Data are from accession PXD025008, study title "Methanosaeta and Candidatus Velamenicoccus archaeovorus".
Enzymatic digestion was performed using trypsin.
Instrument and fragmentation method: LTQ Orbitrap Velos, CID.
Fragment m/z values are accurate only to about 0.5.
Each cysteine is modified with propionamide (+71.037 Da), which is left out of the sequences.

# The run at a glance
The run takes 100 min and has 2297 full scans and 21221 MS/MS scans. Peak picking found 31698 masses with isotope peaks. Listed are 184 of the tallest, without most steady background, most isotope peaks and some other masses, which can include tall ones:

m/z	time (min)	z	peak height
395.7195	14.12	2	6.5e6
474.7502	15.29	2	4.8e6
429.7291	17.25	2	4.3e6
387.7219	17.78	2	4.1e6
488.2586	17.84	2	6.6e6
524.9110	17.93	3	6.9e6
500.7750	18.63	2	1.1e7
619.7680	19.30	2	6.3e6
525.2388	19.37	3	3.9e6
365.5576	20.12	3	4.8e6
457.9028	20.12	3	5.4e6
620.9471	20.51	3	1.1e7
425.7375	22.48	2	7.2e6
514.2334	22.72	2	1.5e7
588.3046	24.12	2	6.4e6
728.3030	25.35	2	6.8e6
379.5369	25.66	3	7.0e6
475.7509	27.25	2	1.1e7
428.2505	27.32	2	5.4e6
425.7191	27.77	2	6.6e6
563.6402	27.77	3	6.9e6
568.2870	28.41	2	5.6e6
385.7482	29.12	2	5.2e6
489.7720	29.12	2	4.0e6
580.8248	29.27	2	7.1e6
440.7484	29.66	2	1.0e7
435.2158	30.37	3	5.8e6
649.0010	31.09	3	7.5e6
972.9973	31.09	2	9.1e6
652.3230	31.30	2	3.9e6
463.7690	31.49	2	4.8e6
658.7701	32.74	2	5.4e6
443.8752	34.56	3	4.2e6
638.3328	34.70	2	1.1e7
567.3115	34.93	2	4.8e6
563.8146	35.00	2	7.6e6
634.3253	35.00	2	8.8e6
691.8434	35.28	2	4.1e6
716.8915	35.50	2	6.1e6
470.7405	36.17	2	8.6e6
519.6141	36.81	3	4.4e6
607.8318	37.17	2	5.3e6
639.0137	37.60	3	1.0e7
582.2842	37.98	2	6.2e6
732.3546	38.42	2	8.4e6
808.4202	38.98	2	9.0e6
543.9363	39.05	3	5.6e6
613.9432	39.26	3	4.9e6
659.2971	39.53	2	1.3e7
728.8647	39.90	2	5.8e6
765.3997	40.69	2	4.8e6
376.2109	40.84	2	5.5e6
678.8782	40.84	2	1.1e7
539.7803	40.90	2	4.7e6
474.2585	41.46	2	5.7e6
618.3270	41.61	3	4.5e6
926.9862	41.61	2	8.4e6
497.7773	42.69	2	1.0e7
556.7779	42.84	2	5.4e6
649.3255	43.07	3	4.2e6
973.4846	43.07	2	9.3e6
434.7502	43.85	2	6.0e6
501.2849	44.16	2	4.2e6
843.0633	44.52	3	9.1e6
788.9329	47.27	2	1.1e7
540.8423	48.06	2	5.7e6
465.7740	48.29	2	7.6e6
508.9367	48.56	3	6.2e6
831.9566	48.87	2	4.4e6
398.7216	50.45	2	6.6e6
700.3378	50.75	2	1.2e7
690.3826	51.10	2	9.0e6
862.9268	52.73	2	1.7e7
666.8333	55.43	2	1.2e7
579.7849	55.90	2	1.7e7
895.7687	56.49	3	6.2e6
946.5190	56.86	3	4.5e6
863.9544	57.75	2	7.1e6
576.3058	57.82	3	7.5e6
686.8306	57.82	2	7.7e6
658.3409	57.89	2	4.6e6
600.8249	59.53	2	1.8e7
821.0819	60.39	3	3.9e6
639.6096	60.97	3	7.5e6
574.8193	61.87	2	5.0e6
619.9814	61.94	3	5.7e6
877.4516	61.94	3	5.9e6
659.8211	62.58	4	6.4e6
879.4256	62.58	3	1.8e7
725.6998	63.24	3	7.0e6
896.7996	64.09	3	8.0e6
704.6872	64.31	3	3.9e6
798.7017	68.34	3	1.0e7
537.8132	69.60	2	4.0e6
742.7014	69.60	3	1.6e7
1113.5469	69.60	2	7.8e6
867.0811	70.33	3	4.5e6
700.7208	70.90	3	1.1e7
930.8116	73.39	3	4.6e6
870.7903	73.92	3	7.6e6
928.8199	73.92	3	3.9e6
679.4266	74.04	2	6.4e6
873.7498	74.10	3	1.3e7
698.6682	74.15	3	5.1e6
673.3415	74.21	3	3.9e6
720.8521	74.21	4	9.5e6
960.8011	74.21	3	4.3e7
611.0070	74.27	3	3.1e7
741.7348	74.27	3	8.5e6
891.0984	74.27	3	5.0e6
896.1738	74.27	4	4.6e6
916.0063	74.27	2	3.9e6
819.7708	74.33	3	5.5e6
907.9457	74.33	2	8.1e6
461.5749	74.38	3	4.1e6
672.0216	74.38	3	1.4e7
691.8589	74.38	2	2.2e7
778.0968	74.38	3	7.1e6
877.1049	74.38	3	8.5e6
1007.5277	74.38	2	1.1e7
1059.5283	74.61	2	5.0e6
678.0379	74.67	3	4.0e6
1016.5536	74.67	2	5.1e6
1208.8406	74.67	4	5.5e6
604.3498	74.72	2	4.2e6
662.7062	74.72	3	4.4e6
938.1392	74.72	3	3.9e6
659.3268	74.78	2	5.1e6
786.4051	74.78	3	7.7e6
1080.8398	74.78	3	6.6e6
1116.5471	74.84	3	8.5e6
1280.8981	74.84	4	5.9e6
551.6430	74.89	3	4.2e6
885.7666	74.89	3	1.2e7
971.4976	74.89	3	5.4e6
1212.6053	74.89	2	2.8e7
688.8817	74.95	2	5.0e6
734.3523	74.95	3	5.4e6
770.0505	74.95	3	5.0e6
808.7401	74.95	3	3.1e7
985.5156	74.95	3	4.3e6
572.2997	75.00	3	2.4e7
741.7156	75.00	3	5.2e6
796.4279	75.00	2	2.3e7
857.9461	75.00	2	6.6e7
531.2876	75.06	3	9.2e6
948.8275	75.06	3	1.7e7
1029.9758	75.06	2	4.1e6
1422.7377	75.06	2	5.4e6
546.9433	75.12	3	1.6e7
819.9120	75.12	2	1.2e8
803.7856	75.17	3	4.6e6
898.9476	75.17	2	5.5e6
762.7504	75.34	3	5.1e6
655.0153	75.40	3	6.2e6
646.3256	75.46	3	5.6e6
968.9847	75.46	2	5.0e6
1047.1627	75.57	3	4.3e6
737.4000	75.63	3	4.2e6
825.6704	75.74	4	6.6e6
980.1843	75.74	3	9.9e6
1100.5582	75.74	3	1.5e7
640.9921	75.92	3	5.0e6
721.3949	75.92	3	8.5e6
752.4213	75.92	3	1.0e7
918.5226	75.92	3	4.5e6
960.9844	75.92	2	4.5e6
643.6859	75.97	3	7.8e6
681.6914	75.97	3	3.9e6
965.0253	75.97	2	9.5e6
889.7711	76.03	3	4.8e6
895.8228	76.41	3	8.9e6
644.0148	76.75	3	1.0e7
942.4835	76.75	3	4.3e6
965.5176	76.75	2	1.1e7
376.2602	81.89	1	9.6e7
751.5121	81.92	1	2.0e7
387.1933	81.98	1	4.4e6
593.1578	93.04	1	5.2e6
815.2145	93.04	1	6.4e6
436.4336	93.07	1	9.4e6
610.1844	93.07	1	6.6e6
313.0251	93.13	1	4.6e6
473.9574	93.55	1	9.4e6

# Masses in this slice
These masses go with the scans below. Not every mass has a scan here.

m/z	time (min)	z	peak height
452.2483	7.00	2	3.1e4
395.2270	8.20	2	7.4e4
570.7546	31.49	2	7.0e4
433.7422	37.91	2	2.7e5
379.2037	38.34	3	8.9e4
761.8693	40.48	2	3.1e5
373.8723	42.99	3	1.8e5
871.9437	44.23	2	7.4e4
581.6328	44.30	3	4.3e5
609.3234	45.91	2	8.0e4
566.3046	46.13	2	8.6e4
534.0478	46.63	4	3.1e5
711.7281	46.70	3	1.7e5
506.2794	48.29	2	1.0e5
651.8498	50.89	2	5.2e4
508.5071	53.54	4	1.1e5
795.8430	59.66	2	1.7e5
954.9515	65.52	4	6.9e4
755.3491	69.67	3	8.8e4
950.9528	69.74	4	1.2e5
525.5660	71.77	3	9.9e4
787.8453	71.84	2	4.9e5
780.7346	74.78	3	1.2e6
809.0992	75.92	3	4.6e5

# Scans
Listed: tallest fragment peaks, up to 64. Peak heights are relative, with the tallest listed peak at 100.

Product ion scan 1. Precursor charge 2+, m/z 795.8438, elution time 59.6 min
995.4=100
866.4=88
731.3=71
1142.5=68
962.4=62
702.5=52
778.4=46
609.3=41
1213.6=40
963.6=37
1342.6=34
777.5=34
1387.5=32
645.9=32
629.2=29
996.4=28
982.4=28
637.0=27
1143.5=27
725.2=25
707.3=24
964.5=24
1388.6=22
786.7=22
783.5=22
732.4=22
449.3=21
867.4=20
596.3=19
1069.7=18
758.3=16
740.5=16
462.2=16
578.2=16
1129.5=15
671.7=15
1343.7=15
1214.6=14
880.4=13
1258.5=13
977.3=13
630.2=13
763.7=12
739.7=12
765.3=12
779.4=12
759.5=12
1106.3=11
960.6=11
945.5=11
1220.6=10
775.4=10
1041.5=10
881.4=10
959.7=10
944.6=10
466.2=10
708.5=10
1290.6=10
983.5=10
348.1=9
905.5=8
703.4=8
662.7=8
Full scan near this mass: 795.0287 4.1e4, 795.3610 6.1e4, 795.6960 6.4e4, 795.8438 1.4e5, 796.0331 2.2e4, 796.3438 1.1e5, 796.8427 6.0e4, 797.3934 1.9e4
Match: TFEAFEAWM[+15.9949]EEGK
How sure: high
Close rivals: none
Explained peaks:
995.4=100 "y8"
866.4=88 "y7"
731.3=71 "none"
1142.5=68 "y9"
962.4=62 "none"
702.5=52 "none"
778.4=46 "none"
609.3=41 "y5"
1213.6=40 "y10"
963.6=37 "none"
1342.6=34 "y11"
777.5=34 "none"
1387.5=32 "b11"
645.9=32 "none"
629.2=29 "none"
996.4=28 "y8+i"
982.4=28 "b8"
637.0=27 "none"
1143.5=27 "y9+i"
725.2=25 "b6"
707.3=24 "b6-H2O"
964.5=24 "none"
1388.6=22 "b11+i"
786.7=22 "none"
783.5=22 "none"
732.4=22 "none"
449.3=21 "b4"
867.4=20 "y7+i"
596.3=19 "b5"
1069.7=18 "none"
758.3=16 "none"
740.5=16 "none"
462.2=16 "y4"
578.2=16 "b5-H2O"
1129.5=15 "b9"
671.7=15 "none"
1343.7=15 "y11+i"
1214.6=14 "y10+i"
880.4=13 "none"
1258.5=13 "b10"
977.3=13 "none"
630.2=13 "none"
763.7=12 "none"
739.7=12 "none"
765.3=12 "none"
779.4=12 "none"
759.5=12 "none"
1106.3=11 "none"
960.6=11 "none"
945.5=11 "none"
1220.6=10 "none"
775.4=10 "none"
1041.5=10 "none"
881.4=10 "none"
959.7=10 "none"
944.6=10 "none"
466.2=10 "none"
708.5=10 "b6-H2O+i"
1290.6=10 "none"
983.5=10 "b8+i"
348.1=9 "none"
905.5=8 "none"
703.4=8 "none"
662.7=8 "none"

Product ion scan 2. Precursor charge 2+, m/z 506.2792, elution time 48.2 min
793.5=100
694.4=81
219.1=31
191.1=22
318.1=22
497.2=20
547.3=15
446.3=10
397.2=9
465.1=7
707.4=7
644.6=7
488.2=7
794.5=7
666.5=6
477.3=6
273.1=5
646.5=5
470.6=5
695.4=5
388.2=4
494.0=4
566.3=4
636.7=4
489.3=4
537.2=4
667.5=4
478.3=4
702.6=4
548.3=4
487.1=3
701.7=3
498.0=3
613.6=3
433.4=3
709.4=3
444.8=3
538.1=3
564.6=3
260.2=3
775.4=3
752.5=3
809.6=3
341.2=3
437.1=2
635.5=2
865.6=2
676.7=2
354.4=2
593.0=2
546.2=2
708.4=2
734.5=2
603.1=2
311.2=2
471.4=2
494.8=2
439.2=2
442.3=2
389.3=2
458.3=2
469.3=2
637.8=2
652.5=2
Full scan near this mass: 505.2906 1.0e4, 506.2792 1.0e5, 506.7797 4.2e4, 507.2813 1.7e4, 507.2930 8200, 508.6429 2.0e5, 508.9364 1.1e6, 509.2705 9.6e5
Match: AFVFTGELK
How sure: high
Close rivals: none
Explained peaks:
793.5=100 "y7"
694.4=81 "y6"
219.1=31 "b2"
191.1=22 "a2"
318.1=22 "b3"
497.2=20 "precursor-H2O^2"
547.3=15 "y5"
446.3=10 "y4"
397.2=9 "y7^2"
465.1=7 "none"
707.4=7 "none"
644.6=7 "none"
488.2=7 "none"
794.5=7 "y7+i"
666.5=6 "none"
477.3=6 "none"
273.1=5 "none"
646.5=5 "none"
470.6=5 "none"
695.4=5 "y6+i"
388.2=4 "none"
494.0=4 "none"
566.3=4 "b5"
636.7=4 "none"
489.3=4 "none"
537.2=4 "none"
667.5=4 "none"
478.3=4 "none"
702.6=4 "none"
548.3=4 "none"
487.1=3 "none"
701.7=3 "none"
498.0=3 "none"
613.6=3 "none"
433.4=3 "none"
709.4=3 "none"
444.8=3 "none"
538.1=3 "none"
564.6=3 "none"
260.2=3 "y2"
775.4=3 "y7-H2O"
752.5=3 "b7"
809.6=3 "none"
341.2=3 "none"
437.1=2 "none"
635.5=2 "none"
865.6=2 "b8"
676.7=2 "none"
354.4=2 "none"
593.0=2 "none"
546.2=2 "none"
708.4=2 "none"
734.5=2 "none"
603.1=2 "none"
311.2=2 "none"
471.4=2 "none"
494.8=2 "none"
439.2=2 "none"
442.3=2 "none"
389.3=2 "y3"
458.3=2 "none"
469.3=2 "none"
637.8=2 "none"
652.5=2 "none"

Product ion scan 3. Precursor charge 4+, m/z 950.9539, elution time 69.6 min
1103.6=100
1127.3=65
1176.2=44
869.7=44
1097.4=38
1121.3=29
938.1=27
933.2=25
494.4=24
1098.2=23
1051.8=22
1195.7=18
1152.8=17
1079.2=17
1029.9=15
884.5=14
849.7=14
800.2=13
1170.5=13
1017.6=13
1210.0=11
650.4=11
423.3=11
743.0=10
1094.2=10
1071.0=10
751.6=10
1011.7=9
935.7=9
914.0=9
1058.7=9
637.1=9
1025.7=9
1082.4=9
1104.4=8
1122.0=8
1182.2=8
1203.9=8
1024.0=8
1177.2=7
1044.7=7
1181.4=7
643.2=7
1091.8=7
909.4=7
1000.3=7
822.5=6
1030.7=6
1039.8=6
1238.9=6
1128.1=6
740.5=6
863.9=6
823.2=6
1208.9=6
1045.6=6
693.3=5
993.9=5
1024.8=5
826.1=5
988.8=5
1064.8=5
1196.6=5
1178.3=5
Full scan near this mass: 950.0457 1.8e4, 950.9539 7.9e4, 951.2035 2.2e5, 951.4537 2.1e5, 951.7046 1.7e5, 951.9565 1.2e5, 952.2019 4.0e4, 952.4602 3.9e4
Match: NIEHIPHEWGTAVNVQTMVFGNMGNDSATGVAFTR
How sure: high
Close rivals: none
Explained peaks:
1103.6=100 "y31^3 or b31^3"
1127.3=65 "b32^3"
1176.2=44 "b33^3"
869.7=44 "b23^3"
1097.4=38 "y31-H2O^3 or b31-H2O^3"
1121.3=29 "none"
938.1=27 "y18^2"
933.2=25 "none"
494.4=24 "y4 or b4"
1098.2=23 "none"
1051.8=22 "none"
1195.7=18 "y12"
1152.8=17 "b20^2"
1079.2=17 "b19^2"
1029.9=15 "b18^2"
884.5=14 "none"
849.7=14 "b15^2"
800.2=13 "b14^2"
1170.5=13 "none"
1017.6=13 "b28^3"
1210.0=11 "none"
650.4=11 "y6"
423.3=11 "y3"
743.0=10 "b13^2"
1094.2=10 "none"
1071.0=10 "none"
751.6=10 "y7"
1011.7=9 "none"
935.7=9 "none"
914.0=9 "none"
1058.7=9 "none"
637.1=9 "none"
1025.7=9 "none"
1082.4=9 "none"
1104.4=8 "none"
1122.0=8 "none"
1182.2=8 "none"
1203.9=8 "none"
1024.0=8 "none"
1177.2=7 "none"
1044.7=7 "none"
1181.4=7 "none"
643.2=7 "none"
1091.8=7 "none"
909.4=7 "y9"
1000.3=7 "none"
822.5=6 "y8"
1030.7=6 "none"
1039.8=6 "none"
1238.9=6 "none"
1128.1=6 "none"
740.5=6 "none"
863.9=6 "none"
823.2=6 "none"
1208.9=6 "none"
1045.6=6 "none"
693.3=5 "none"
993.9=5 "none"
1024.8=5 "none"
826.1=5 "none"
988.8=5 "y19^2"
1064.8=5 "none"
1196.6=5 "none"
1178.3=5 "none"

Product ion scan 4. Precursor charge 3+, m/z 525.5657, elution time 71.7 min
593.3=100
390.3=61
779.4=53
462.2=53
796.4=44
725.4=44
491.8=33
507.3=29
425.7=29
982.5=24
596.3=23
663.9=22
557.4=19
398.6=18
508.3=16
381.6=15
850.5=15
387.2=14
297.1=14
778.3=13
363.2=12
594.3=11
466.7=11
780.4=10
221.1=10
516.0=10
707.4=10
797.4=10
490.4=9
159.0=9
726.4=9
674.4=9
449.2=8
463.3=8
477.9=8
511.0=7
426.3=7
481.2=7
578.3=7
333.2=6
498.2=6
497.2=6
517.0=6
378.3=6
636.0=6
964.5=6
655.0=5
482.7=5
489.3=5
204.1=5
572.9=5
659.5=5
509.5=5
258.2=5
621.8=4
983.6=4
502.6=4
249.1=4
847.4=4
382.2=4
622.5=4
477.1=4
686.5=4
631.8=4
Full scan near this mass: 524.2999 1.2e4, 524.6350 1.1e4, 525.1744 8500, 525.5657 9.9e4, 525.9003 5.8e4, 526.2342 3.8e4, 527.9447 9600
Compared with scan 1, this peptide measures about 16.00 Da lighter. The peaks in common include that scan's b4, b5, b6, b8 and y4. Shifted by that mass: that scan's y5 to 593.3, y7 to 850.5.
Match: TFEAFEAWMEEGK
How sure: high
Close rivals: none
Explained peaks:
593.3=100 "y5"
390.3=61 "y6^2"
779.4=53 "y6"
462.2=53 "y4"
796.4=44 "b7"
725.4=44 "b6"
491.8=33 "b8^2"
507.3=29 "none"
425.7=29 "y7^2"
982.5=24 "b8"
596.3=23 "b5"
663.9=22 "y11^2"
557.4=19 "b9^2"
398.6=18 "b7^2"
508.3=16 "none"
381.6=15 "none"
850.5=15 "y7"
387.2=14 "none"
297.1=14 "y5^2"
778.3=13 "none"
363.2=12 "b6^2"
594.3=11 "y5+i"
466.7=11 "none"
780.4=10 "y6+i"
221.1=10 "a2"
516.0=10 "none"
707.4=10 "b6-H2O"
797.4=10 "b7+i"
490.4=9 "y8^2"
159.0=9 "imm(W)"
726.4=9 "b6+i"
674.4=9 "none"
449.2=8 "b4"
463.3=8 "y4+i"
477.9=8 "none"
511.0=7 "none"
426.3=7 "none"
481.2=7 "y8-H2O^2"
578.3=7 "b5-H2O"
333.2=6 "y3"
498.2=6 "none"
497.2=6 "none"
517.0=6 "none"
378.3=6 "b3"
636.0=6 "none"
964.5=6 "b8-H2O"
655.0=5 "none"
482.7=5 "b8-H2O^2"
489.3=5 "none"
204.1=5 "y2"
572.9=5 "none"
659.5=5 "none"
509.5=5 "none"
258.2=5 "none"
621.8=4 "b10^2"
983.6=4 "b8+i"
502.6=4 "none"
249.1=4 "b2"
847.4=4 "none"
382.2=4 "none"
622.5=4 "none"
477.1=4 "none"
686.5=4 "b11^2"
631.8=4 "none"

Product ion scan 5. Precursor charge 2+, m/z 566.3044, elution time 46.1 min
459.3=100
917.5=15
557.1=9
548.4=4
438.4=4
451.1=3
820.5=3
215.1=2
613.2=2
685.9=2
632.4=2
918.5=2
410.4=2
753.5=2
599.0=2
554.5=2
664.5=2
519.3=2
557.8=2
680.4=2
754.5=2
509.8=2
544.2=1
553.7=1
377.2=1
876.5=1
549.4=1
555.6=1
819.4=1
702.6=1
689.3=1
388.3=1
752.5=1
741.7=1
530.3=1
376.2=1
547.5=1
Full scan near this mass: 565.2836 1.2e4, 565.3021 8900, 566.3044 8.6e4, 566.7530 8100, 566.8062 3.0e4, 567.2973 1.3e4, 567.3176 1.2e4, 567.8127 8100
Match: ITPGMLMAAAR
How sure: high
Close rivals: none
Explained peaks:
459.3=100 "y9^2"
917.5=15 "y9"
557.1=9 "precursor-H2O^2"
548.4=4 "none"
438.4=4 "none"
451.1=3 "none"
820.5=3 "y8"
215.1=2 "b2"
613.2=2 "b6"
685.9=2 "none"
632.4=2 "none"
918.5=2 "y9+i"
410.4=2 "none"
753.5=2 "none"
599.0=2 "none"
554.5=2 "none"
664.5=2 "none"
519.3=2 "none"
557.8=2 "none"
680.4=2 "none"
754.5=2 "none"
509.8=2 "none"
544.2=1 "none"
553.7=1 "none"
377.2=1 "none"
876.5=1 "none"
549.4=1 "none"
555.6=1 "none"
819.4=1 "none"
702.6=1 "none"
689.3=1 "none"
388.3=1 "none"
752.5=1 "none"
741.7=1 "none"
530.3=1 "none"
376.2=1 "none"
547.5=1 "none"

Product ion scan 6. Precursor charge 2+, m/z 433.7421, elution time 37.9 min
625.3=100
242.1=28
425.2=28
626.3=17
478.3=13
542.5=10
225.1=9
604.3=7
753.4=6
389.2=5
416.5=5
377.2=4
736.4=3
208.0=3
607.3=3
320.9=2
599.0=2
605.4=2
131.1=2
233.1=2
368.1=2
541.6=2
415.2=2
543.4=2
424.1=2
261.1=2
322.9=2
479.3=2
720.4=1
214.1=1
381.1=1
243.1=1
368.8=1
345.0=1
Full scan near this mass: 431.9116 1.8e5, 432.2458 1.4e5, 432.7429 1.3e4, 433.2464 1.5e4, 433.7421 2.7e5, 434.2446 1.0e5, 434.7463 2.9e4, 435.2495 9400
Match: LQFPAYK
How sure: high
Close rivals: none
Explained peaks:
625.3=100 "y5"
242.1=28 "b2"
425.2=28 "none"
626.3=17 "y5+i"
478.3=13 "y4"
542.5=10 "none"
225.1=9 "b2-NH3"
604.3=7 "none"
753.4=6 "y6"
389.2=5 "b3"
416.5=5 "none"
377.2=4 "y6^2"
736.4=3 "y6-NH3"
208.0=3 "none"
607.3=3 "y5-H2O"
320.9=2 "none"
599.0=2 "none"
605.4=2 "none"
131.1=2 "none"
233.1=2 "none"
368.1=2 "none"
541.6=2 "none"
415.2=2 "none"
543.4=2 "none"
424.1=2 "none"
261.1=2 "none"
322.9=2 "none"
479.3=2 "y4+i"
720.4=1 "b6"
214.1=1 "a2"
381.1=1 "none"
243.1=1 "none"
368.8=1 "none"
345.0=1 "none"

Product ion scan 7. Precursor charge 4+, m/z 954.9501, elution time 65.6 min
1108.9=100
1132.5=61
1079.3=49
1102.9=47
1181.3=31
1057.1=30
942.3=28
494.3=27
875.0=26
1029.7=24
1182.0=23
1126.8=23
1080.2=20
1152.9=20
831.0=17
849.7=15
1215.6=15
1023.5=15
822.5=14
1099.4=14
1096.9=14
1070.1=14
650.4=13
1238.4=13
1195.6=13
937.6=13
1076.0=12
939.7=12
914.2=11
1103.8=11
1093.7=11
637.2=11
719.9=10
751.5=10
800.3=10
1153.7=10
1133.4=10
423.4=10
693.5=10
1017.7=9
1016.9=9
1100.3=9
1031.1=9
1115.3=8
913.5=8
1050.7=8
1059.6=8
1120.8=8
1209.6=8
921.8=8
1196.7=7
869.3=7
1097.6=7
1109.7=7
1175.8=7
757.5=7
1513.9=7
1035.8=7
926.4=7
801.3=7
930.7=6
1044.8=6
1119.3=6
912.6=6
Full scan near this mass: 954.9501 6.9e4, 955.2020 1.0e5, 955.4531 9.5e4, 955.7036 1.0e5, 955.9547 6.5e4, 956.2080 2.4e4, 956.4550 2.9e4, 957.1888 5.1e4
Against scan 3, this peptide measures about 15.98 Da heavier. Recurring here: scan 3's b18^2, b19^2, b20^2, y3, y6, y7, y8 and y12. Moved by the same mass, divided by the ion's charge: scan 3's b23^3 to 875.0, b32^3 to 1132.5.
Match: NIEHIPHEWGTAVNVQTMVFGNM[+15.9949]GNDSATGVAFTR
How sure: high
Close rivals: none
Explained peaks:
1108.9=100 "y31^3 or b31^3"
1132.5=61 "b32^3"
1079.3=49 "b19^2"
1102.9=47 "none"
1181.3=31 "b21^2"
1057.1=30 "none"
942.3=28 "none"
494.3=27 "y4 or b4"
875.0=26 "b23^3"
1029.7=24 "b18^2"
1182.0=23 "none"
1126.8=23 "none"
1080.2=20 "none"
1152.9=20 "b20^2"
831.0=17 "y16^2"
849.7=15 "b15^2"
1215.6=15 "none"
1023.5=15 "none"
822.5=14 "y8"
1099.4=14 "none"
1096.9=14 "none"
1070.1=14 "none"
650.4=13 "y6"
1238.4=13 "b22^2"
1195.6=13 "y12"
937.6=13 "none"
1076.0=12 "none"
939.7=12 "none"
914.2=11 "none"
1103.8=11 "none"
1093.7=11 "none"
637.2=11 "none"
719.9=10 "b19^3 or y14-H2O^2"
751.5=10 "y7"
800.3=10 "b14^2"
1153.7=10 "none"
1133.4=10 "none"
423.4=10 "y3"
693.5=10 "b12^2"
1017.7=9 "none"
1016.9=9 "none"
1100.3=9 "none"
1031.1=9 "none"
1115.3=8 "none"
913.5=8 "b16^2"
1050.7=8 "none"
1059.6=8 "none"
1120.8=8 "none"
1209.6=8 "none"
921.8=8 "none"
1196.7=7 "y12+i"
869.3=7 "none"
1097.6=7 "none"
1109.7=7 "none"
1175.8=7 "none"
757.5=7 "y15^2"
1513.9=7 "y15"
1035.8=7 "none"
926.4=7 "none"
801.3=7 "none"
930.7=6 "none"
1044.8=6 "none"
1119.3=6 "none"
912.6=6 "none"

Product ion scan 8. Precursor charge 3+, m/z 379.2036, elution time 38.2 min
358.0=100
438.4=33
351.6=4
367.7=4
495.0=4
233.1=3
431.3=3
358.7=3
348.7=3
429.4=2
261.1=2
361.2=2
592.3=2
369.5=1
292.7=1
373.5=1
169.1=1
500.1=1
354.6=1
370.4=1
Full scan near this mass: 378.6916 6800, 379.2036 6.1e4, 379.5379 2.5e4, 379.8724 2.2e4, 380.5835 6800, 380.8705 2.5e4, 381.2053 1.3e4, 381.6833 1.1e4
Match: M[+15.9949]LPAYIFHK
How sure: high
Close rivals: none
Explained peaks:
358.0=100 "b3"
438.4=33 "y7^2"
351.6=4 "none"
367.7=4 "none"
495.0=4 "y8^2"
233.1=3 "a2"
431.3=3 "y3"
358.7=3 "none"
348.7=3 "none"
429.4=2 "none"
261.1=2 "none"
361.2=2 "none"
592.3=2 "none"
369.5=1 "none"
292.7=1 "none"
373.5=1 "none"
169.1=1 "none"
500.1=1 "none"
354.6=1 "none"
370.4=1 "none"

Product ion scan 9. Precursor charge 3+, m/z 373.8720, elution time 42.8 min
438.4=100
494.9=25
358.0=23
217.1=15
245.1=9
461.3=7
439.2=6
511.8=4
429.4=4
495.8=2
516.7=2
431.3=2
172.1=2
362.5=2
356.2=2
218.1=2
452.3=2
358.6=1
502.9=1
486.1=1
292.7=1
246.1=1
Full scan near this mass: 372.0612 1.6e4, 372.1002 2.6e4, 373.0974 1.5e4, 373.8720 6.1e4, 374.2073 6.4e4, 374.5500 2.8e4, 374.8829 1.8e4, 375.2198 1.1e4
Match: MLPAYIFHK
How sure: fairly high
Close rivals: none
Explained peaks:
438.4=100 "y7^2"
494.9=25 "y8^2"
358.0=23 "none"
217.1=15 "a2"
245.1=9 "b2"
461.3=7 "none"
439.2=6 "none"
511.8=4 "none"
429.4=4 "y7-H2O^2"
495.8=2 "none"
516.7=2 "none"
431.3=2 "none"
172.1=2 "none"
362.5=2 "none"
356.2=2 "none"
218.1=2 "none"
452.3=2 "none"
358.6=1 "none"
502.9=1 "none"
486.1=1 "none"
292.7=1 "none"
246.1=1 "none"

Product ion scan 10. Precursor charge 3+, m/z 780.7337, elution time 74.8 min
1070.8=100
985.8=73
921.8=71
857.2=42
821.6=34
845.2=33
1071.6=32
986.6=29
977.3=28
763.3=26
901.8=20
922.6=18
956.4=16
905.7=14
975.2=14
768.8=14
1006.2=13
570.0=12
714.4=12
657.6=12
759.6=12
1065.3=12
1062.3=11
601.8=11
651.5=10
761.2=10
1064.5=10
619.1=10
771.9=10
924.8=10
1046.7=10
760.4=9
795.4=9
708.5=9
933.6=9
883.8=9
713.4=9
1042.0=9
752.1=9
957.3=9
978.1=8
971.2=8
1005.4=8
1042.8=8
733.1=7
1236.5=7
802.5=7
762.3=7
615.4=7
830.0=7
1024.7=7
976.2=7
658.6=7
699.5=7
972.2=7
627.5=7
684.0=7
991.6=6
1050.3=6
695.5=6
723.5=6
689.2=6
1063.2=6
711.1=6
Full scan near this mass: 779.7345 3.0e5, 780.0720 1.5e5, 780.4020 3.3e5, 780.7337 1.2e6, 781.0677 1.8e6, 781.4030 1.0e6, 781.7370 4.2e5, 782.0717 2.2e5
Match: SLGLQEAFQEVFPIESFDKR
How sure: high
Close rivals: none
Explained peaks:
1070.8=100 "y18^2"
985.8=73 "y16^2"
921.8=71 "y15^2"
857.2=42 "y14^2"
821.6=34 "y13^2"
845.2=33 "b15^2"
1071.6=32 "none"
986.6=29 "none"
977.3=28 "none"
763.3=26 "y6-H2O"
901.8=20 "none"
922.6=18 "none"
956.4=16 "b9-H2O"
905.7=14 "none"
975.2=14 "none"
768.8=14 "none"
1006.2=13 "none"
570.0=12 "y9^2"
714.4=12 "none"
657.6=12 "y16^3"
759.6=12 "none"
1065.3=12 "none"
1062.3=11 "none"
601.8=11 "b11^2"
651.5=10 "none"
761.2=10 "none"
1064.5=10 "none"
619.1=10 "none"
771.9=10 "none"
924.8=10 "none"
1046.7=10 "none"
760.4=9 "none"
795.4=9 "none"
708.5=9 "none"
933.6=9 "none"
883.8=9 "none"
713.4=9 "none"
1042.0=9 "y17^2"
752.1=9 "none"
957.3=9 "b9-H2O+i"
978.1=8 "none"
971.2=8 "none"
1005.4=8 "none"
1042.8=8 "none"
733.1=7 "none"
1236.5=7 "none"
802.5=7 "none"
762.3=7 "none"
615.4=7 "none"
830.0=7 "none"
1024.7=7 "none"
976.2=7 "none"
658.6=7 "none"
699.5=7 "b7"
972.2=7 "none"
627.5=7 "none"
684.0=7 "y11^2"
991.6=6 "y8"
1050.3=6 "none"
695.5=6 "none"
723.5=6 "none"
689.2=6 "none"
1063.2=6 "none"
711.1=6 "none"

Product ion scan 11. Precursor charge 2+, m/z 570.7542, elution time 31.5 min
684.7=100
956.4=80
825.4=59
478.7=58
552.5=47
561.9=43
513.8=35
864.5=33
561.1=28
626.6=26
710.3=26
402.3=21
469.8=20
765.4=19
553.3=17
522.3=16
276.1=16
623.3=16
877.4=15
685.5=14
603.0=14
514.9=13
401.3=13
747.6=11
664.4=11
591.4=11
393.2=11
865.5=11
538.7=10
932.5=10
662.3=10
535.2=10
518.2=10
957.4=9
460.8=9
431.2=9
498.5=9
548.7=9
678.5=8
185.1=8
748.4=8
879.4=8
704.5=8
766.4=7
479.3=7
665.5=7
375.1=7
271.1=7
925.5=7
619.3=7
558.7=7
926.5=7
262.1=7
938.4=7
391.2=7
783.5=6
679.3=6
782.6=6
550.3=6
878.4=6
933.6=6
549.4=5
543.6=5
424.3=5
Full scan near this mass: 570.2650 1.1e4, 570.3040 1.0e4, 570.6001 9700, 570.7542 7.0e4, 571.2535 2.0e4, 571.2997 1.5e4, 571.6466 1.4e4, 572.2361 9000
Match: ALMDSTEMSR
How sure: high
Close rivals: none
Explained peaks:
684.7=100 "none"
956.4=80 "y8"
825.4=59 "y7"
478.7=58 "y8^2"
552.5=47 "none"
561.9=43 "precursor-H2O^2"
513.8=35 "none"
864.5=33 "none"
561.1=28 "none"
626.6=26 "none"
710.3=26 "y6"
402.3=21 "none"
469.8=20 "none"
765.4=19 "none"
553.3=17 "none"
522.3=16 "y4"
276.1=16 "none"
623.3=16 "y5"
877.4=15 "none"
685.5=14 "none"
603.0=14 "none"
514.9=13 "none"
401.3=13 "none"
747.6=11 "none"
664.4=11 "none"
591.4=11 "a6"
393.2=11 "y3"
865.5=11 "none"
538.7=10 "none"
932.5=10 "none"
662.3=10 "none"
535.2=10 "y9^2"
518.2=10 "b5"
957.4=9 "y8+i"
460.8=9 "none"
431.2=9 "b4"
498.5=9 "none"
548.7=9 "none"
678.5=8 "none"
185.1=8 "b2"
748.4=8 "none"
879.4=8 "b8"
704.5=8 "none"
766.4=7 "none"
479.3=7 "none"
665.5=7 "none"
375.1=7 "none"
271.1=7 "none"
925.5=7 "none"
619.3=7 "b6"
558.7=7 "none"
926.5=7 "none"
262.1=7 "y2"
938.4=7 "none"
391.2=7 "none"
783.5=6 "none"
679.3=6 "none"
782.6=6 "none"
550.3=6 "none"
878.4=6 "none"
933.6=6 "none"
549.4=5 "none"
543.6=5 "none"
424.3=5 "none"

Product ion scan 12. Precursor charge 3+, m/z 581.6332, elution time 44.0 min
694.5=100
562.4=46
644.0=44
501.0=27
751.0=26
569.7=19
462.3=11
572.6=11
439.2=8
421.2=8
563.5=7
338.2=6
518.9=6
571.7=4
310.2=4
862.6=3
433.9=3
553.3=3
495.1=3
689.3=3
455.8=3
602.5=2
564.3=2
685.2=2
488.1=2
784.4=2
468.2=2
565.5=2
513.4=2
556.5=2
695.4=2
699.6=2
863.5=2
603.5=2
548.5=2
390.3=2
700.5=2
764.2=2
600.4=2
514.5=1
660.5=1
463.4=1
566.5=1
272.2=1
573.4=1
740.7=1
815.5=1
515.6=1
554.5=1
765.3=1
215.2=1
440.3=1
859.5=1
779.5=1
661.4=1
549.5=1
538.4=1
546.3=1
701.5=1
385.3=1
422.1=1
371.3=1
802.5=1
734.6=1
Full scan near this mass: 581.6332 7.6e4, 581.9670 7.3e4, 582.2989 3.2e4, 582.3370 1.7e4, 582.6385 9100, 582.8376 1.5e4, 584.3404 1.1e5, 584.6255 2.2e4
Match: EIITYSLGSPEDYKK
How sure: high
Close rivals: none
Explained peaks:
694.5=100 "y12^2"
562.4=46 "y10^2"
644.0=44 "y11^2"
501.0=27 "y13^3"
751.0=26 "y13^2"
569.7=19 "none"
462.3=11 "y8^2"
572.6=11 "none"
439.2=8 "b8^2 or b4-H2O"
421.2=8 "y3-NH3"
563.5=7 "none"
338.2=6 "b3-H2O"
518.9=6 "y9^2"
571.7=4 "none"
310.2=4 "none"
862.6=3 "none"
433.9=3 "y7^2"
553.3=3 "y4"
495.1=3 "none"
689.3=3 "b6-H2O"
455.8=3 "none"
602.5=2 "none"
564.3=2 "none"
685.2=2 "none"
488.1=2 "none"
784.4=2 "none"
468.2=2 "none"
565.5=2 "none"
513.4=2 "none"
556.5=2 "none"
695.4=2 "none"
699.6=2 "none"
863.5=2 "none"
603.5=2 "none"
548.5=2 "none"
390.3=2 "none"
700.5=2 "none"
764.2=2 "none"
600.4=2 "none"
514.5=1 "none"
660.5=1 "none"
463.4=1 "none"
566.5=1 "none"
272.2=1 "none"
573.4=1 "none"
740.7=1 "none"
815.5=1 "none"
515.6=1 "none"
554.5=1 "y4+i"
765.3=1 "none"
215.2=1 "none"
440.3=1 "none"
859.5=1 "none"
779.5=1 "none"
661.4=1 "none"
549.5=1 "none"
538.4=1 "none"
546.3=1 "none"
701.5=1 "none"
385.3=1 "none"
422.1=1 "y3-NH3+i"
371.3=1 "none"
802.5=1 "none"
734.6=1 "none"

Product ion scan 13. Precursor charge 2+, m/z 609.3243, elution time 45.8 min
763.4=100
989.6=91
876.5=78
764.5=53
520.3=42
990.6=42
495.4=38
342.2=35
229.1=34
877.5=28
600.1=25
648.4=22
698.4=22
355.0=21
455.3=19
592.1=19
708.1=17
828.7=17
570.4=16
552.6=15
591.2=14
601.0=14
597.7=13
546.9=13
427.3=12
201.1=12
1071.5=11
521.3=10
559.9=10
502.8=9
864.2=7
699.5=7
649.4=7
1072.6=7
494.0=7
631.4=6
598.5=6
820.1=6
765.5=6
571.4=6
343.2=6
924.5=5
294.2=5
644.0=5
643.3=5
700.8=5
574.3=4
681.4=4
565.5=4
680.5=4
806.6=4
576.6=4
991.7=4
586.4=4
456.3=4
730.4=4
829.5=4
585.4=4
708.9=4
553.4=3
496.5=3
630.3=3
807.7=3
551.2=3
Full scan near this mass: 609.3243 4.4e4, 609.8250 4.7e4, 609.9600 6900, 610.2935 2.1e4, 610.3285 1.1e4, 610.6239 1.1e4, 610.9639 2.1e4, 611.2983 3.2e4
Match: VELIDQPEFK
How sure: high
Close rivals: none
Explained peaks:
763.4=100 "y6"
989.6=91 "y8"
876.5=78 "y7"
764.5=53 "y6+i"
520.3=42 "y4"
990.6=42 "y8+i"
495.4=38 "y8^2"
342.2=35 "b3"
229.1=34 "b2"
877.5=28 "y7+i"
600.1=25 "precursor-H2O^2"
648.4=22 "y5"
698.4=22 "b6"
355.0=21 "none"
455.3=19 "b4"
592.1=19 "none"
708.1=17 "none"
828.7=17 "none"
570.4=16 "b5"
552.6=15 "none"
591.2=14 "none"
601.0=14 "none"
597.7=13 "none"
546.9=13 "none"
427.3=12 "a4"
201.1=12 "a2"
1071.5=11 "b9"
521.3=10 "y4+i"
559.9=10 "y9^2"
502.8=9 "none"
864.2=7 "none"
699.5=7 "b6+i"
649.4=7 "y5+i"
1072.6=7 "b9+i"
494.0=7 "none"
631.4=6 "y5-NH3"
598.5=6 "none"
820.1=6 "none"
765.5=6 "none"
571.4=6 "b5+i"
343.2=6 "none"
924.5=5 "b8"
294.2=5 "y2"
644.0=5 "none"
643.3=5 "none"
700.8=5 "none"
574.3=4 "none"
681.4=4 "b6-NH3"
565.5=4 "none"
680.5=4 "b6-H2O"
806.6=4 "none"
576.6=4 "none"
991.7=4 "none"
586.4=4 "none"
456.3=4 "b4+i"
730.4=4 "none"
829.5=4 "none"
585.4=4 "none"
708.9=4 "none"
553.4=3 "none"
496.5=3 "none"
630.3=3 "y5-H2O"
807.7=3 "none"
551.2=3 "none"

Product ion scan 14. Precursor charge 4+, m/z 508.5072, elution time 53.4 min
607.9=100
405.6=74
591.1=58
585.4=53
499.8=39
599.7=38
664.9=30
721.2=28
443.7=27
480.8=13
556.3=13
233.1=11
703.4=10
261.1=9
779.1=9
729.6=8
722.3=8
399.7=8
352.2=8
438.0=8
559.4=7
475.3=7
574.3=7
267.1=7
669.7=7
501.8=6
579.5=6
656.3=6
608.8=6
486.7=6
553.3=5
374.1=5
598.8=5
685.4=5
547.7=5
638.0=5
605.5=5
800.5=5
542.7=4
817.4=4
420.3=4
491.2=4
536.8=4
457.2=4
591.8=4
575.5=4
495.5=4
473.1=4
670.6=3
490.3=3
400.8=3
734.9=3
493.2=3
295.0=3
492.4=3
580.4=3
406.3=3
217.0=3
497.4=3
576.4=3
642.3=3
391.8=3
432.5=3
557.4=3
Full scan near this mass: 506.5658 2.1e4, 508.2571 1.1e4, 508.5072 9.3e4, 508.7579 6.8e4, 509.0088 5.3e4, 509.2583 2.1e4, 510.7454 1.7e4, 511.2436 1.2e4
Match: FILTVENPDYYLNHHR
How sure: high
Close rivals: none
Explained peaks:
607.9=100 "y9^2"
405.6=74 "y9^3"
591.1=58 "y14^3"
585.4=53 "none"
499.8=39 "none"
599.7=38 "none"
664.9=30 "y10^2"
721.2=28 "none"
443.7=27 "y10^3"
480.8=13 "none"
556.3=13 "b5-H2O"
233.1=11 "a2"
703.4=10 "b6"
261.1=9 "b2"
779.1=9 "y12^2"
729.6=8 "y11^2"
722.3=8 "none"
399.7=8 "none"
352.2=8 "none"
438.0=8 "none"
559.4=7 "none"
475.3=7 "b4"
574.3=7 "b5"
267.1=7 "none"
669.7=7 "none"
501.8=6 "none"
579.5=6 "none"
656.3=6 "none"
608.8=6 "none"
486.7=6 "none"
553.3=5 "none"
374.1=5 "b3"
598.8=5 "none"
685.4=5 "none"
547.7=5 "none"
638.0=5 "none"
605.5=5 "none"
800.5=5 "none"
542.7=4 "none"
817.4=4 "b7"
420.3=4 "none"
491.2=4 "none"
536.8=4 "none"
457.2=4 "none"
591.8=4 "none"
575.5=4 "none"
495.5=4 "none"
473.1=4 "none"
670.6=3 "none"
490.3=3 "none"
400.8=3 "none"
734.9=3 "none"
493.2=3 "none"
295.0=3 "none"
492.4=3 "none"
580.4=3 "none"
406.3=3 "none"
217.0=3 "none"
497.4=3 "none"
576.4=3 "none"
642.3=3 "none"
391.8=3 "none"
432.5=3 "none"
557.4=3 "b5-H2O+i"

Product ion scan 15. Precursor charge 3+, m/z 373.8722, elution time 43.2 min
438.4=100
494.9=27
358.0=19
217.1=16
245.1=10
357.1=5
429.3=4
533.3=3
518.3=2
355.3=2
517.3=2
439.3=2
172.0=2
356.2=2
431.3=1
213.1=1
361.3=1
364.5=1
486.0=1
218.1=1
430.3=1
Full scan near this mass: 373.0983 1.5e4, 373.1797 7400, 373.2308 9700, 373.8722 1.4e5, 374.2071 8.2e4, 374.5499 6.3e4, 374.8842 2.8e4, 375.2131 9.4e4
Same precursor as scan 9 and at about the same time. Recurring here: that scan's b2, y7^2 and y8^2.
Match: MLPAYIFHK
How sure: fairly high
Close rivals: none
Explained peaks:
438.4=100 "y7^2"
494.9=27 "y8^2"
358.0=19 "none"
217.1=16 "a2"
245.1=10 "b2"
357.1=5 "none"
429.3=4 "y7-H2O^2"
533.3=3 "none"
518.3=2 "none"
355.3=2 "none"
517.3=2 "none"
439.3=2 "none"
172.0=2 "none"
356.2=2 "none"
431.3=1 "none"
213.1=1 "none"
361.3=1 "none"
364.5=1 "none"
486.0=1 "none"
218.1=1 "none"
430.3=1 "none"

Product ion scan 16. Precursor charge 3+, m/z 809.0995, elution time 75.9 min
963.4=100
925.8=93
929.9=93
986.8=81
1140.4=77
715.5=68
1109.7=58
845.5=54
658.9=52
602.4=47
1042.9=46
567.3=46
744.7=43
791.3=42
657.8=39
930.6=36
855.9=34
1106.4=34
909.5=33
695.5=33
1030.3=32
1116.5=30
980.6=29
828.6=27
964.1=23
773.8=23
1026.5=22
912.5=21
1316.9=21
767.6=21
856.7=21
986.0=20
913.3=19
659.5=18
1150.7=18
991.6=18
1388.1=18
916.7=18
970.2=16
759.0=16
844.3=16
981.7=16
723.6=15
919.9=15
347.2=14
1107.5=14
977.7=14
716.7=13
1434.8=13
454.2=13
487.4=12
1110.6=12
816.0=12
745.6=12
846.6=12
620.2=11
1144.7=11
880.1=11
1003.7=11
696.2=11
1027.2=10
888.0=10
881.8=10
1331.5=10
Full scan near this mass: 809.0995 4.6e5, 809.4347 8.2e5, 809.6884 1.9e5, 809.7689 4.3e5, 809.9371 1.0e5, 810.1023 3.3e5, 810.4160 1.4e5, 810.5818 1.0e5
Match: VDPAALN[+0.9840]GGIAEPLDYLLDIQVK
How sure: fairly high
Close rivals: none
Explained peaks:
963.4=100 "none"
925.8=93 "none"
929.9=93 "y17^2"
986.8=81 "y18^2"
1140.4=77 "b22^2"
715.5=68 "y6"
1109.7=58 "b12"
845.5=54 "none"
658.9=52 "y11^2"
602.4=47 "y5"
1042.9=46 "none"
567.3=46 "b6"
744.7=43 "none"
791.3=42 "none"
657.8=39 "none"
930.6=36 "none"
855.9=34 "b17^2"
1106.4=34 "y21^2"
909.5=33 "b10"
695.5=33 "none"
1030.3=32 "none"
1116.5=30 "none"
980.6=29 "b11"
828.6=27 "y7"
964.1=23 "none"
773.8=23 "none"
1026.5=22 "b20^2"
912.5=21 "b18^2"
1316.9=21 "y11"
767.6=21 "none"
856.7=21 "none"
986.0=20 "none"
913.3=19 "none"
659.5=18 "none"
1150.7=18 "none"
991.6=18 "y8"
1388.1=18 "none"
916.7=18 "none"
970.2=16 "b19^2"
759.0=16 "y13^2"
844.3=16 "y15^2"
981.7=16 "b11+i"
723.6=15 "y12^2"
919.9=15 "none"
347.2=14 "none"
1107.5=14 "none"
977.7=14 "y18-H2O^2"
716.7=13 "y6+i"
1434.8=13 "b15"
454.2=13 "b5"
487.4=12 "y4"
1110.6=12 "b12+i"
816.0=12 "none"
745.6=12 "none"
846.6=12 "none"
620.2=11 "none"
1144.7=11 "none"
880.1=11 "none"
1003.7=11 "none"
696.2=11 "none"
1027.2=10 "none"
888.0=10 "none"
881.8=10 "none"
1331.5=10 "none"

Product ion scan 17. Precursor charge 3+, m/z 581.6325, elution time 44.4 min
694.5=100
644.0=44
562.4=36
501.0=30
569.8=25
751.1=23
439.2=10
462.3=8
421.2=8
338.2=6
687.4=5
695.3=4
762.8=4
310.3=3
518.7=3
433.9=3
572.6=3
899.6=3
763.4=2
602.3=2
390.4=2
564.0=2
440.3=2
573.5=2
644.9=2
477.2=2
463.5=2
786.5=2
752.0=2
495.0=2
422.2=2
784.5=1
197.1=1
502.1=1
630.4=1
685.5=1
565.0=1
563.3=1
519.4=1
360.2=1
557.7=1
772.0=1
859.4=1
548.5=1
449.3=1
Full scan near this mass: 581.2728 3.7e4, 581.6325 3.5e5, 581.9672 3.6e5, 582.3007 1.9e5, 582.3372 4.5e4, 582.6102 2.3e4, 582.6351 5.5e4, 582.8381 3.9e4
The same precursor as scan 12 and at about the same time. The peaks in common include that scan's y7^2, y8^2, y9^2, y10^2, y11^2, y12^2, y13^2 and y13^3.
Match: EIITYSLGSPEDYKK
How sure: high
Close rivals: none
Explained peaks:
694.5=100 "y12^2"
644.0=44 "y11^2"
562.4=36 "y10^2"
501.0=30 "y13^3"
569.8=25 "none"
751.1=23 "y13^2"
439.2=10 "b8^2 or b4-H2O"
462.3=8 "y8^2"
421.2=8 "y3-NH3"
338.2=6 "b3-H2O"
687.4=5 "none"
695.3=4 "none"
762.8=4 "none"
310.3=3 "none"
518.7=3 "y9^2"
433.9=3 "y7^2"
572.6=3 "none"
899.6=3 "none"
763.4=2 "none"
602.3=2 "b5-H2O"
390.4=2 "y6^2"
564.0=2 "none"
440.3=2 "none"
573.5=2 "none"
644.9=2 "none"
477.2=2 "none"
463.5=2 "none"
786.5=2 "none"
752.0=2 "none"
495.0=2 "none"
422.2=2 "y3-NH3+i"
784.5=1 "none"
197.1=1 "none"
502.1=1 "none"
630.4=1 "none"
685.5=1 "none"
565.0=1 "none"
563.3=1 "none"
519.4=1 "none"
360.2=1 "none"
557.7=1 "none"
772.0=1 "none"
859.4=1 "none"
548.5=1 "none"
449.3=1 "none"

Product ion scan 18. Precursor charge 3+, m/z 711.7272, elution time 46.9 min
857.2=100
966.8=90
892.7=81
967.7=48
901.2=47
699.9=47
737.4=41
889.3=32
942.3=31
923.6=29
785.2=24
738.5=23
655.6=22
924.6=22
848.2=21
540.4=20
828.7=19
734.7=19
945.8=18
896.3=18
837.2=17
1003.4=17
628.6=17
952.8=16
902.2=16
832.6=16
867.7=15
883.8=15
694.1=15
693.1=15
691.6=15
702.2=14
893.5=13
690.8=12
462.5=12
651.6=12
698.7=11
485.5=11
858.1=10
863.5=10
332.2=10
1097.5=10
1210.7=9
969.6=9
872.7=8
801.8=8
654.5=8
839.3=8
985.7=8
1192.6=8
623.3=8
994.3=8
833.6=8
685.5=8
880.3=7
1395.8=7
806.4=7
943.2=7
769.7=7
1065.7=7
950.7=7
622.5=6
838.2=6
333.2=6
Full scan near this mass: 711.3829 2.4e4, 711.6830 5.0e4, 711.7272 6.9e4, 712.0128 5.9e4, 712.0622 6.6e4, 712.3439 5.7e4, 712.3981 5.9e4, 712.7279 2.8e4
Match: KTLGPVAAPTEVHFVNDLPK
How sure: high
Close rivals: none
Explained peaks:
857.2=100 "none"
966.8=90 "none"
892.7=81 "none"
967.7=48 "none"
901.2=47 "none"
699.9=47 "none"
737.4=41 "none"
889.3=32 "b17^2"
942.3=31 "none"
923.6=29 "none"
785.2=24 "none"
738.5=23 "none"
655.6=22 "none"
924.6=22 "none"
848.2=21 "none"
540.4=20 "none"
828.7=19 "none"
734.7=19 "none"
945.8=18 "b18^2"
896.3=18 "y17^2"
837.2=17 "none"
1003.4=17 "y19^2"
628.6=17 "none"
952.8=16 "y18^2"
902.2=16 "none"
832.6=16 "y7"
867.7=15 "y16^2"
883.8=15 "none"
694.1=15 "none"
693.1=15 "none"
691.6=15 "none"
702.2=14 "none"
893.5=13 "none"
690.8=12 "none"
462.5=12 "none"
651.6=12 "b13^2"
698.7=11 "y12^2"
485.5=11 "y8^2"
858.1=10 "none"
863.5=10 "none"
332.2=10 "none"
1097.5=10 "none"
1210.7=9 "none"
969.6=9 "y8"
872.7=8 "none"
801.8=8 "none"
654.5=8 "none"
839.3=8 "none"
985.7=8 "none"
1192.6=8 "none"
623.3=8 "none"
994.3=8 "none"
833.6=8 "y7+i"
685.5=8 "y6"
880.3=7 "none"
1395.8=7 "y12"
806.4=7 "none"
943.2=7 "none"
769.7=7 "y14^2"
1065.7=7 "b11"
950.7=7 "none"
622.5=6 "none"
838.2=6 "none"
333.2=6 "none"

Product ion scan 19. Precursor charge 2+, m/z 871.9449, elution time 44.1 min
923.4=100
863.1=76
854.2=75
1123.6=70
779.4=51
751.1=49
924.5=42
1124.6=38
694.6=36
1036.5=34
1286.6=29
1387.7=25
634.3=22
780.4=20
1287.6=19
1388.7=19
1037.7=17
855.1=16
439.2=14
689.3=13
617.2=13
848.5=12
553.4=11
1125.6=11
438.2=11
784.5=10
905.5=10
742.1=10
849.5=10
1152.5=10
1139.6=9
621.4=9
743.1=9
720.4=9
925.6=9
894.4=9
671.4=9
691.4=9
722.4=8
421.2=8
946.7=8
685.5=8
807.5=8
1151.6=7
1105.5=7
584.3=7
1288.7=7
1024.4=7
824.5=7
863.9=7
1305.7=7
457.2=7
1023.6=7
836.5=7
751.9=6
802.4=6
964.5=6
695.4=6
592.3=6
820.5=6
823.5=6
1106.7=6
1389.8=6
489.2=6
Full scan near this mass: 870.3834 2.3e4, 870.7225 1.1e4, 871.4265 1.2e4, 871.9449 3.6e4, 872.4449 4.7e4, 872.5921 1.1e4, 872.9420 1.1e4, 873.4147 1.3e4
The same neutral mass as scan 12, in a different charge state and at about the same time. Recurring here: scan 12's y4, y12^2 and y13^2.
Match: EIITYSLGSPEDYKK
How sure: high
Close rivals: none
Explained peaks:
923.4=100 "y8"
863.1=76 "precursor-H2O^2"
854.2=75 "none"
1123.6=70 "y10"
779.4=51 "y6"
751.1=49 "y13^2"
924.5=42 "y8+i"
1124.6=38 "y10+i"
694.6=36 "y12^2"
1036.5=34 "y9"
1286.6=29 "y11"
1387.7=25 "y12"
634.3=22 "none"
780.4=20 "y6+i"
1287.6=19 "none"
1388.7=19 "y12+i"
1037.7=17 "y9+i"
855.1=16 "none"
439.2=14 "b4-H2O"
689.3=13 "b6-H2O"
617.2=13 "none"
848.5=12 "y7-H2O"
553.4=11 "y4"
1125.6=11 "none"
438.2=11 "y3"
784.5=10 "none"
905.5=10 "none"
742.1=10 "none"
849.5=10 "none"
1152.5=10 "none"
1139.6=9 "none"
621.4=9 "none"
743.1=9 "none"
720.4=9 "none"
925.6=9 "none"
894.4=9 "none"
671.4=9 "none"
691.4=9 "none"
722.4=8 "none"
421.2=8 "y3-NH3"
946.7=8 "none"
685.5=8 "none"
807.5=8 "y14^2"
1151.6=7 "none"
1105.5=7 "y10-H2O"
584.3=7 "none"
1288.7=7 "none"
1024.4=7 "none"
824.5=7 "none"
863.9=7 "none"
1305.7=7 "b12"
457.2=7 "b4"
1023.6=7 "none"
836.5=7 "none"
751.9=6 "none"
802.4=6 "b7-H2O"
964.5=6 "b9"
695.4=6 "none"
592.3=6 "a5"
820.5=6 "b7"
823.5=6 "none"
1106.7=6 "none"
1389.8=6 "none"
489.2=6 "none"

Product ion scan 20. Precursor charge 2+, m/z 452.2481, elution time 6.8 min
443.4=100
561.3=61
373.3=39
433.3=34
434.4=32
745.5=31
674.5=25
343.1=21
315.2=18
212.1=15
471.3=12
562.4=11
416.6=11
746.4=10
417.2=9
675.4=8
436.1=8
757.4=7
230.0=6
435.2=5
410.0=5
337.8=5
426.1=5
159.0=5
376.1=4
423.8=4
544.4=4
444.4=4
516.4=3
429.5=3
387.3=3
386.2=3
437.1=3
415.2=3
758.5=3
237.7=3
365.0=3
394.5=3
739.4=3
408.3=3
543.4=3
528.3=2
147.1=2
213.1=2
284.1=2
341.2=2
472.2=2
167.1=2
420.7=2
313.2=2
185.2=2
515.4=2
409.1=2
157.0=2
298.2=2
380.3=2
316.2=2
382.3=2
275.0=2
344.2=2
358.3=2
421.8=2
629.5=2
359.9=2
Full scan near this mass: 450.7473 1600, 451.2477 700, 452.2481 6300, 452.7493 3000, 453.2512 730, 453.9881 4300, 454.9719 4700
Match: ASAIQGTQK
How sure: high
Close rivals: none
Explained peaks:
443.4=100 "precursor-H2O^2"
561.3=61 "y5"
373.3=39 "y7^2"
433.3=34 "y4"
434.4=32 "none"
745.5=31 "y7"
674.5=25 "y6"
343.1=21 "b4"
315.2=18 "a4"
212.1=15 "b3-H2O"
471.3=12 "b5"
562.4=11 "y5+i"
416.6=11 "y8^2"
746.4=10 "y7+i"
417.2=9 "none"
675.4=8 "y6+i"
436.1=8 "none"
757.4=7 "b8"
230.0=6 "none"
435.2=5 "none"
410.0=5 "none"
337.8=5 "none"
426.1=5 "none"
159.0=5 "none"
376.1=4 "none"
423.8=4 "none"
544.4=4 "y5-NH3"
444.4=4 "none"
516.4=3 "none"
429.5=3 "none"
387.3=3 "none"
386.2=3 "none"
437.1=3 "none"
415.2=3 "y4-H2O"
758.5=3 "b8+i"
237.7=3 "none"
365.0=3 "none"
394.5=3 "none"
739.4=3 "b8-H2O"
408.3=3 "none"
543.4=3 "none"
528.3=2 "b6"
147.1=2 "y1"
213.1=2 "none"
284.1=2 "none"
341.2=2 "none"
472.2=2 "b5+i"
167.1=2 "none"
420.7=2 "none"
313.2=2 "none"
185.2=2 "none"
515.4=2 "none"
409.1=2 "none"
157.0=2 "none"
298.2=2 "none"
380.3=2 "none"
316.2=2 "none"
382.3=2 "none"
275.0=2 "none"
344.2=2 "none"
358.3=2 "none"
421.8=2 "none"
629.5=2 "none"
359.9=2 "none"

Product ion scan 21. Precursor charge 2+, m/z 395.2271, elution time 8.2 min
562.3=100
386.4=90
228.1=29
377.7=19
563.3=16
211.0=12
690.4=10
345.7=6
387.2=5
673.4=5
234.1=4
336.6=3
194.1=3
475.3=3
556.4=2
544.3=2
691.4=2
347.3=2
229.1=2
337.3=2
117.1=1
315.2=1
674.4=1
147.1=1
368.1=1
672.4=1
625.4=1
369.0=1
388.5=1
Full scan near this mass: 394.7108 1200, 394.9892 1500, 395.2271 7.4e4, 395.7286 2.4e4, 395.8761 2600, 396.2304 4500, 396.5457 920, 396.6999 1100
Match: VQSQLSK
How sure: high
Close rivals: none
Explained peaks:
562.3=100 "y5"
386.4=90 "precursor-H2O^2"
228.1=29 "b2"
377.7=19 "none"
563.3=16 "y5+i"
211.0=12 "b2-NH3"
690.4=10 "y6"
345.7=6 "y6^2"
387.2=5 "none"
673.4=5 "y6-NH3"
234.1=4 "y2"
336.6=3 "y6-H2O^2"
194.1=3 "none"
475.3=3 "y4"
556.4=2 "b5"
544.3=2 "none"
691.4=2 "y6+i"
347.3=2 "y3"
229.1=2 "none"
337.3=2 "none"
117.1=1 "none"
315.2=1 "none"
674.4=1 "y6-NH3+i"
147.1=1 "none"
368.1=1 "none"
672.4=1 "none"
625.4=1 "none"
369.0=1 "none"
388.5=1 "none"

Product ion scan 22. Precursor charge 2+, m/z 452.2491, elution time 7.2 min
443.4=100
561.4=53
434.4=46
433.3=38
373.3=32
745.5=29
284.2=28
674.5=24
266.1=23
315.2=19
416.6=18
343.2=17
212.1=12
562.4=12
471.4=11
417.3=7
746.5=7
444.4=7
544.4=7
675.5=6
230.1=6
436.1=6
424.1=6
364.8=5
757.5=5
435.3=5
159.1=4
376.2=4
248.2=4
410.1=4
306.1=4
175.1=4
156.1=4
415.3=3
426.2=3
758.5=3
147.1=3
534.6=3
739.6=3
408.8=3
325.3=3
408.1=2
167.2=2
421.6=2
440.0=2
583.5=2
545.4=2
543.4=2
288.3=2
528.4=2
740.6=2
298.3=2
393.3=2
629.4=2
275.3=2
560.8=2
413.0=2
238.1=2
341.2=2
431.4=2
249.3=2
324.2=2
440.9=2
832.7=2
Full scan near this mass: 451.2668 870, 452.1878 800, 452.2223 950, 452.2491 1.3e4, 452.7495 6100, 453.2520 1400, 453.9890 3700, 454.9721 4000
Same precursor as scan 20 and at about the same time. Shared peaks include scan 20's b6, b8, y1, y4, y5, y6, y7 and y7^2.
Match: ASAIQGTQK
How sure: high
Close rivals: none
Explained peaks:
443.4=100 "precursor-H2O^2"
561.4=53 "y5"
434.4=46 "none"
433.3=38 "y4"
373.3=32 "y7^2"
745.5=29 "y7"
284.2=28 "none"
674.5=24 "y6"
266.1=23 "none"
315.2=19 "a4"
416.6=18 "none"
343.2=17 "b4"
212.1=12 "b3-H2O"
562.4=12 "y5+i"
471.4=11 "b5"
417.3=7 "none"
746.5=7 "y7+i"
444.4=7 "none"
544.4=7 "y5-NH3"
675.5=6 "y6+i"
230.1=6 "b3"
436.1=6 "none"
424.1=6 "none"
364.8=5 "none"
757.5=5 "b8"
435.3=5 "none"
159.1=4 "b2"
376.2=4 "y3"
248.2=4 "none"
410.1=4 "none"
306.1=4 "none"
175.1=4 "none"
156.1=4 "none"
415.3=3 "y4-H2O"
426.2=3 "none"
758.5=3 "none"
147.1=3 "y1"
534.6=3 "none"
739.6=3 "none"
408.8=3 "none"
325.3=3 "b4-H2O"
408.1=2 "none"
167.2=2 "none"
421.6=2 "none"
440.0=2 "none"
583.5=2 "none"
545.4=2 "y5-NH3+i"
543.4=2 "y5-H2O"
288.3=2 "none"
528.4=2 "b6"
740.6=2 "none"
298.3=2 "none"
393.3=2 "none"
629.4=2 "b7"
275.3=2 "y2"
560.8=2 "none"
413.0=2 "none"
238.1=2 "none"
341.2=2 "none"
431.4=2 "none"
249.3=2 "none"
324.2=2 "none"
440.9=2 "none"
832.7=2 "none"

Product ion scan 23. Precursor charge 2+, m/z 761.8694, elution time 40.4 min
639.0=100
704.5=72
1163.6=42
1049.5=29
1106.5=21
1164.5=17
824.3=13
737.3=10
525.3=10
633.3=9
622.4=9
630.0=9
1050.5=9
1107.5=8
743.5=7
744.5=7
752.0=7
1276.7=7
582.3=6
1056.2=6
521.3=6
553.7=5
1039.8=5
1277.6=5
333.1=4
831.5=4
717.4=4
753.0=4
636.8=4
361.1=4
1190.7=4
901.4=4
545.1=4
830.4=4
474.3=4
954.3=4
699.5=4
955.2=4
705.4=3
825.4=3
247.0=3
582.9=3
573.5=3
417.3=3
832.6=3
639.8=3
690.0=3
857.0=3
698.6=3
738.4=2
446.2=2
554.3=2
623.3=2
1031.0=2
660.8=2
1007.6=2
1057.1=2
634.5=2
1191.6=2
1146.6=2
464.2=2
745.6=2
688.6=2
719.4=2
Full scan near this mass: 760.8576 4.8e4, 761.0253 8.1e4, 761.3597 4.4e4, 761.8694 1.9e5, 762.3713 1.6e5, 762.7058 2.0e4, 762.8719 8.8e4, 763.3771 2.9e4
Match: FVIGGPQSDTGMTGR
How sure: high
Close rivals: none
Explained peaks:
639.0=100 "y13^2"
704.5=72 "none"
1163.6=42 "y12"
1049.5=29 "y10"
1106.5=21 "y11"
1164.5=17 "y12+i"
824.3=13 "y8"
737.3=10 "y7"
525.3=10 "y10^2"
633.3=9 "none"
622.4=9 "y6"
630.0=9 "y13-H2O^2"
1050.5=9 "y10+i"
1107.5=8 "y11+i"
743.5=7 "none"
744.5=7 "none"
752.0=7 "none"
1276.7=7 "y13"
582.3=6 "y12^2"
1056.2=6 "none"
521.3=6 "y5"
553.7=5 "y11^2"
1039.8=5 "none"
1277.6=5 "y13+i"
333.1=4 "y3"
831.5=4 "none"
717.4=4 "none"
753.0=4 "none"
636.8=4 "none"
361.1=4 "none"
1190.7=4 "b12"
901.4=4 "b9"
545.1=4 "none"
830.4=4 "none"
474.3=4 "b5"
954.3=4 "none"
699.5=4 "b7"
955.2=4 "none"
705.4=3 "none"
825.4=3 "y8+i"
247.0=3 "none"
582.9=3 "none"
573.5=3 "none"
417.3=3 "b4"
832.6=3 "none"
639.8=3 "none"
690.0=3 "none"
857.0=3 "none"
698.6=3 "none"
738.4=2 "y7+i"
446.2=2 "none"
554.3=2 "none"
623.3=2 "y6+i"
1031.0=2 "none"
660.8=2 "none"
1007.6=2 "none"
1057.1=2 "none"
634.5=2 "none"
1191.6=2 "b12+i"
1146.6=2 "none"
464.2=2 "y4"
745.6=2 "none"
688.6=2 "none"
719.4=2 "y7-H2O"

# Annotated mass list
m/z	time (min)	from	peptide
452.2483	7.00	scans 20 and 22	ASAIQGTQK
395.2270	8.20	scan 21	VQSQLSK
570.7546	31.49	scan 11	ALMDSTEMSR
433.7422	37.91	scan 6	LQFPAYK
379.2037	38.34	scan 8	M[+15.9949]LPAYIFHK
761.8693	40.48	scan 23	FVIGGPQSDTGMTGR
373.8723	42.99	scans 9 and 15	MLPAYIFHK
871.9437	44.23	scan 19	EIITYSLGSPEDYKK
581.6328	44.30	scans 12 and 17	EIITYSLGSPEDYKK
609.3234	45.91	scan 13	VELIDQPEFK
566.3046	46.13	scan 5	ITPGMLMAAAR
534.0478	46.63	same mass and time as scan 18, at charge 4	KTLGPVAAPTEVHFVNDLPK
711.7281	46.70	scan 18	KTLGPVAAPTEVHFVNDLPK
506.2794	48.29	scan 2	AFVFTGELK
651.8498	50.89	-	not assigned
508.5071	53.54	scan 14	FILTVENPDYYLNHHR
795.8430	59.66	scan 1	TFEAFEAWM[+15.9949]EEGK
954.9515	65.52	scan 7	NIEHIPHEWGTAVNVQTMVFGNM[+15.9949]GNDSATGVAFTR
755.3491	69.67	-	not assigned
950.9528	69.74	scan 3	NIEHIPHEWGTAVNVQTMVFGNMGNDSATGVAFTR
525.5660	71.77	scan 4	TFEAFEAWMEEGK
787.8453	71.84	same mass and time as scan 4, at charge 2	TFEAFEAWMEEGK
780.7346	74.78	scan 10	SLGLQEAFQEVFPIESFDKR
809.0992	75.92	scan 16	VDPAALN[+0.9840]GGIAEPLDYLLDIQVK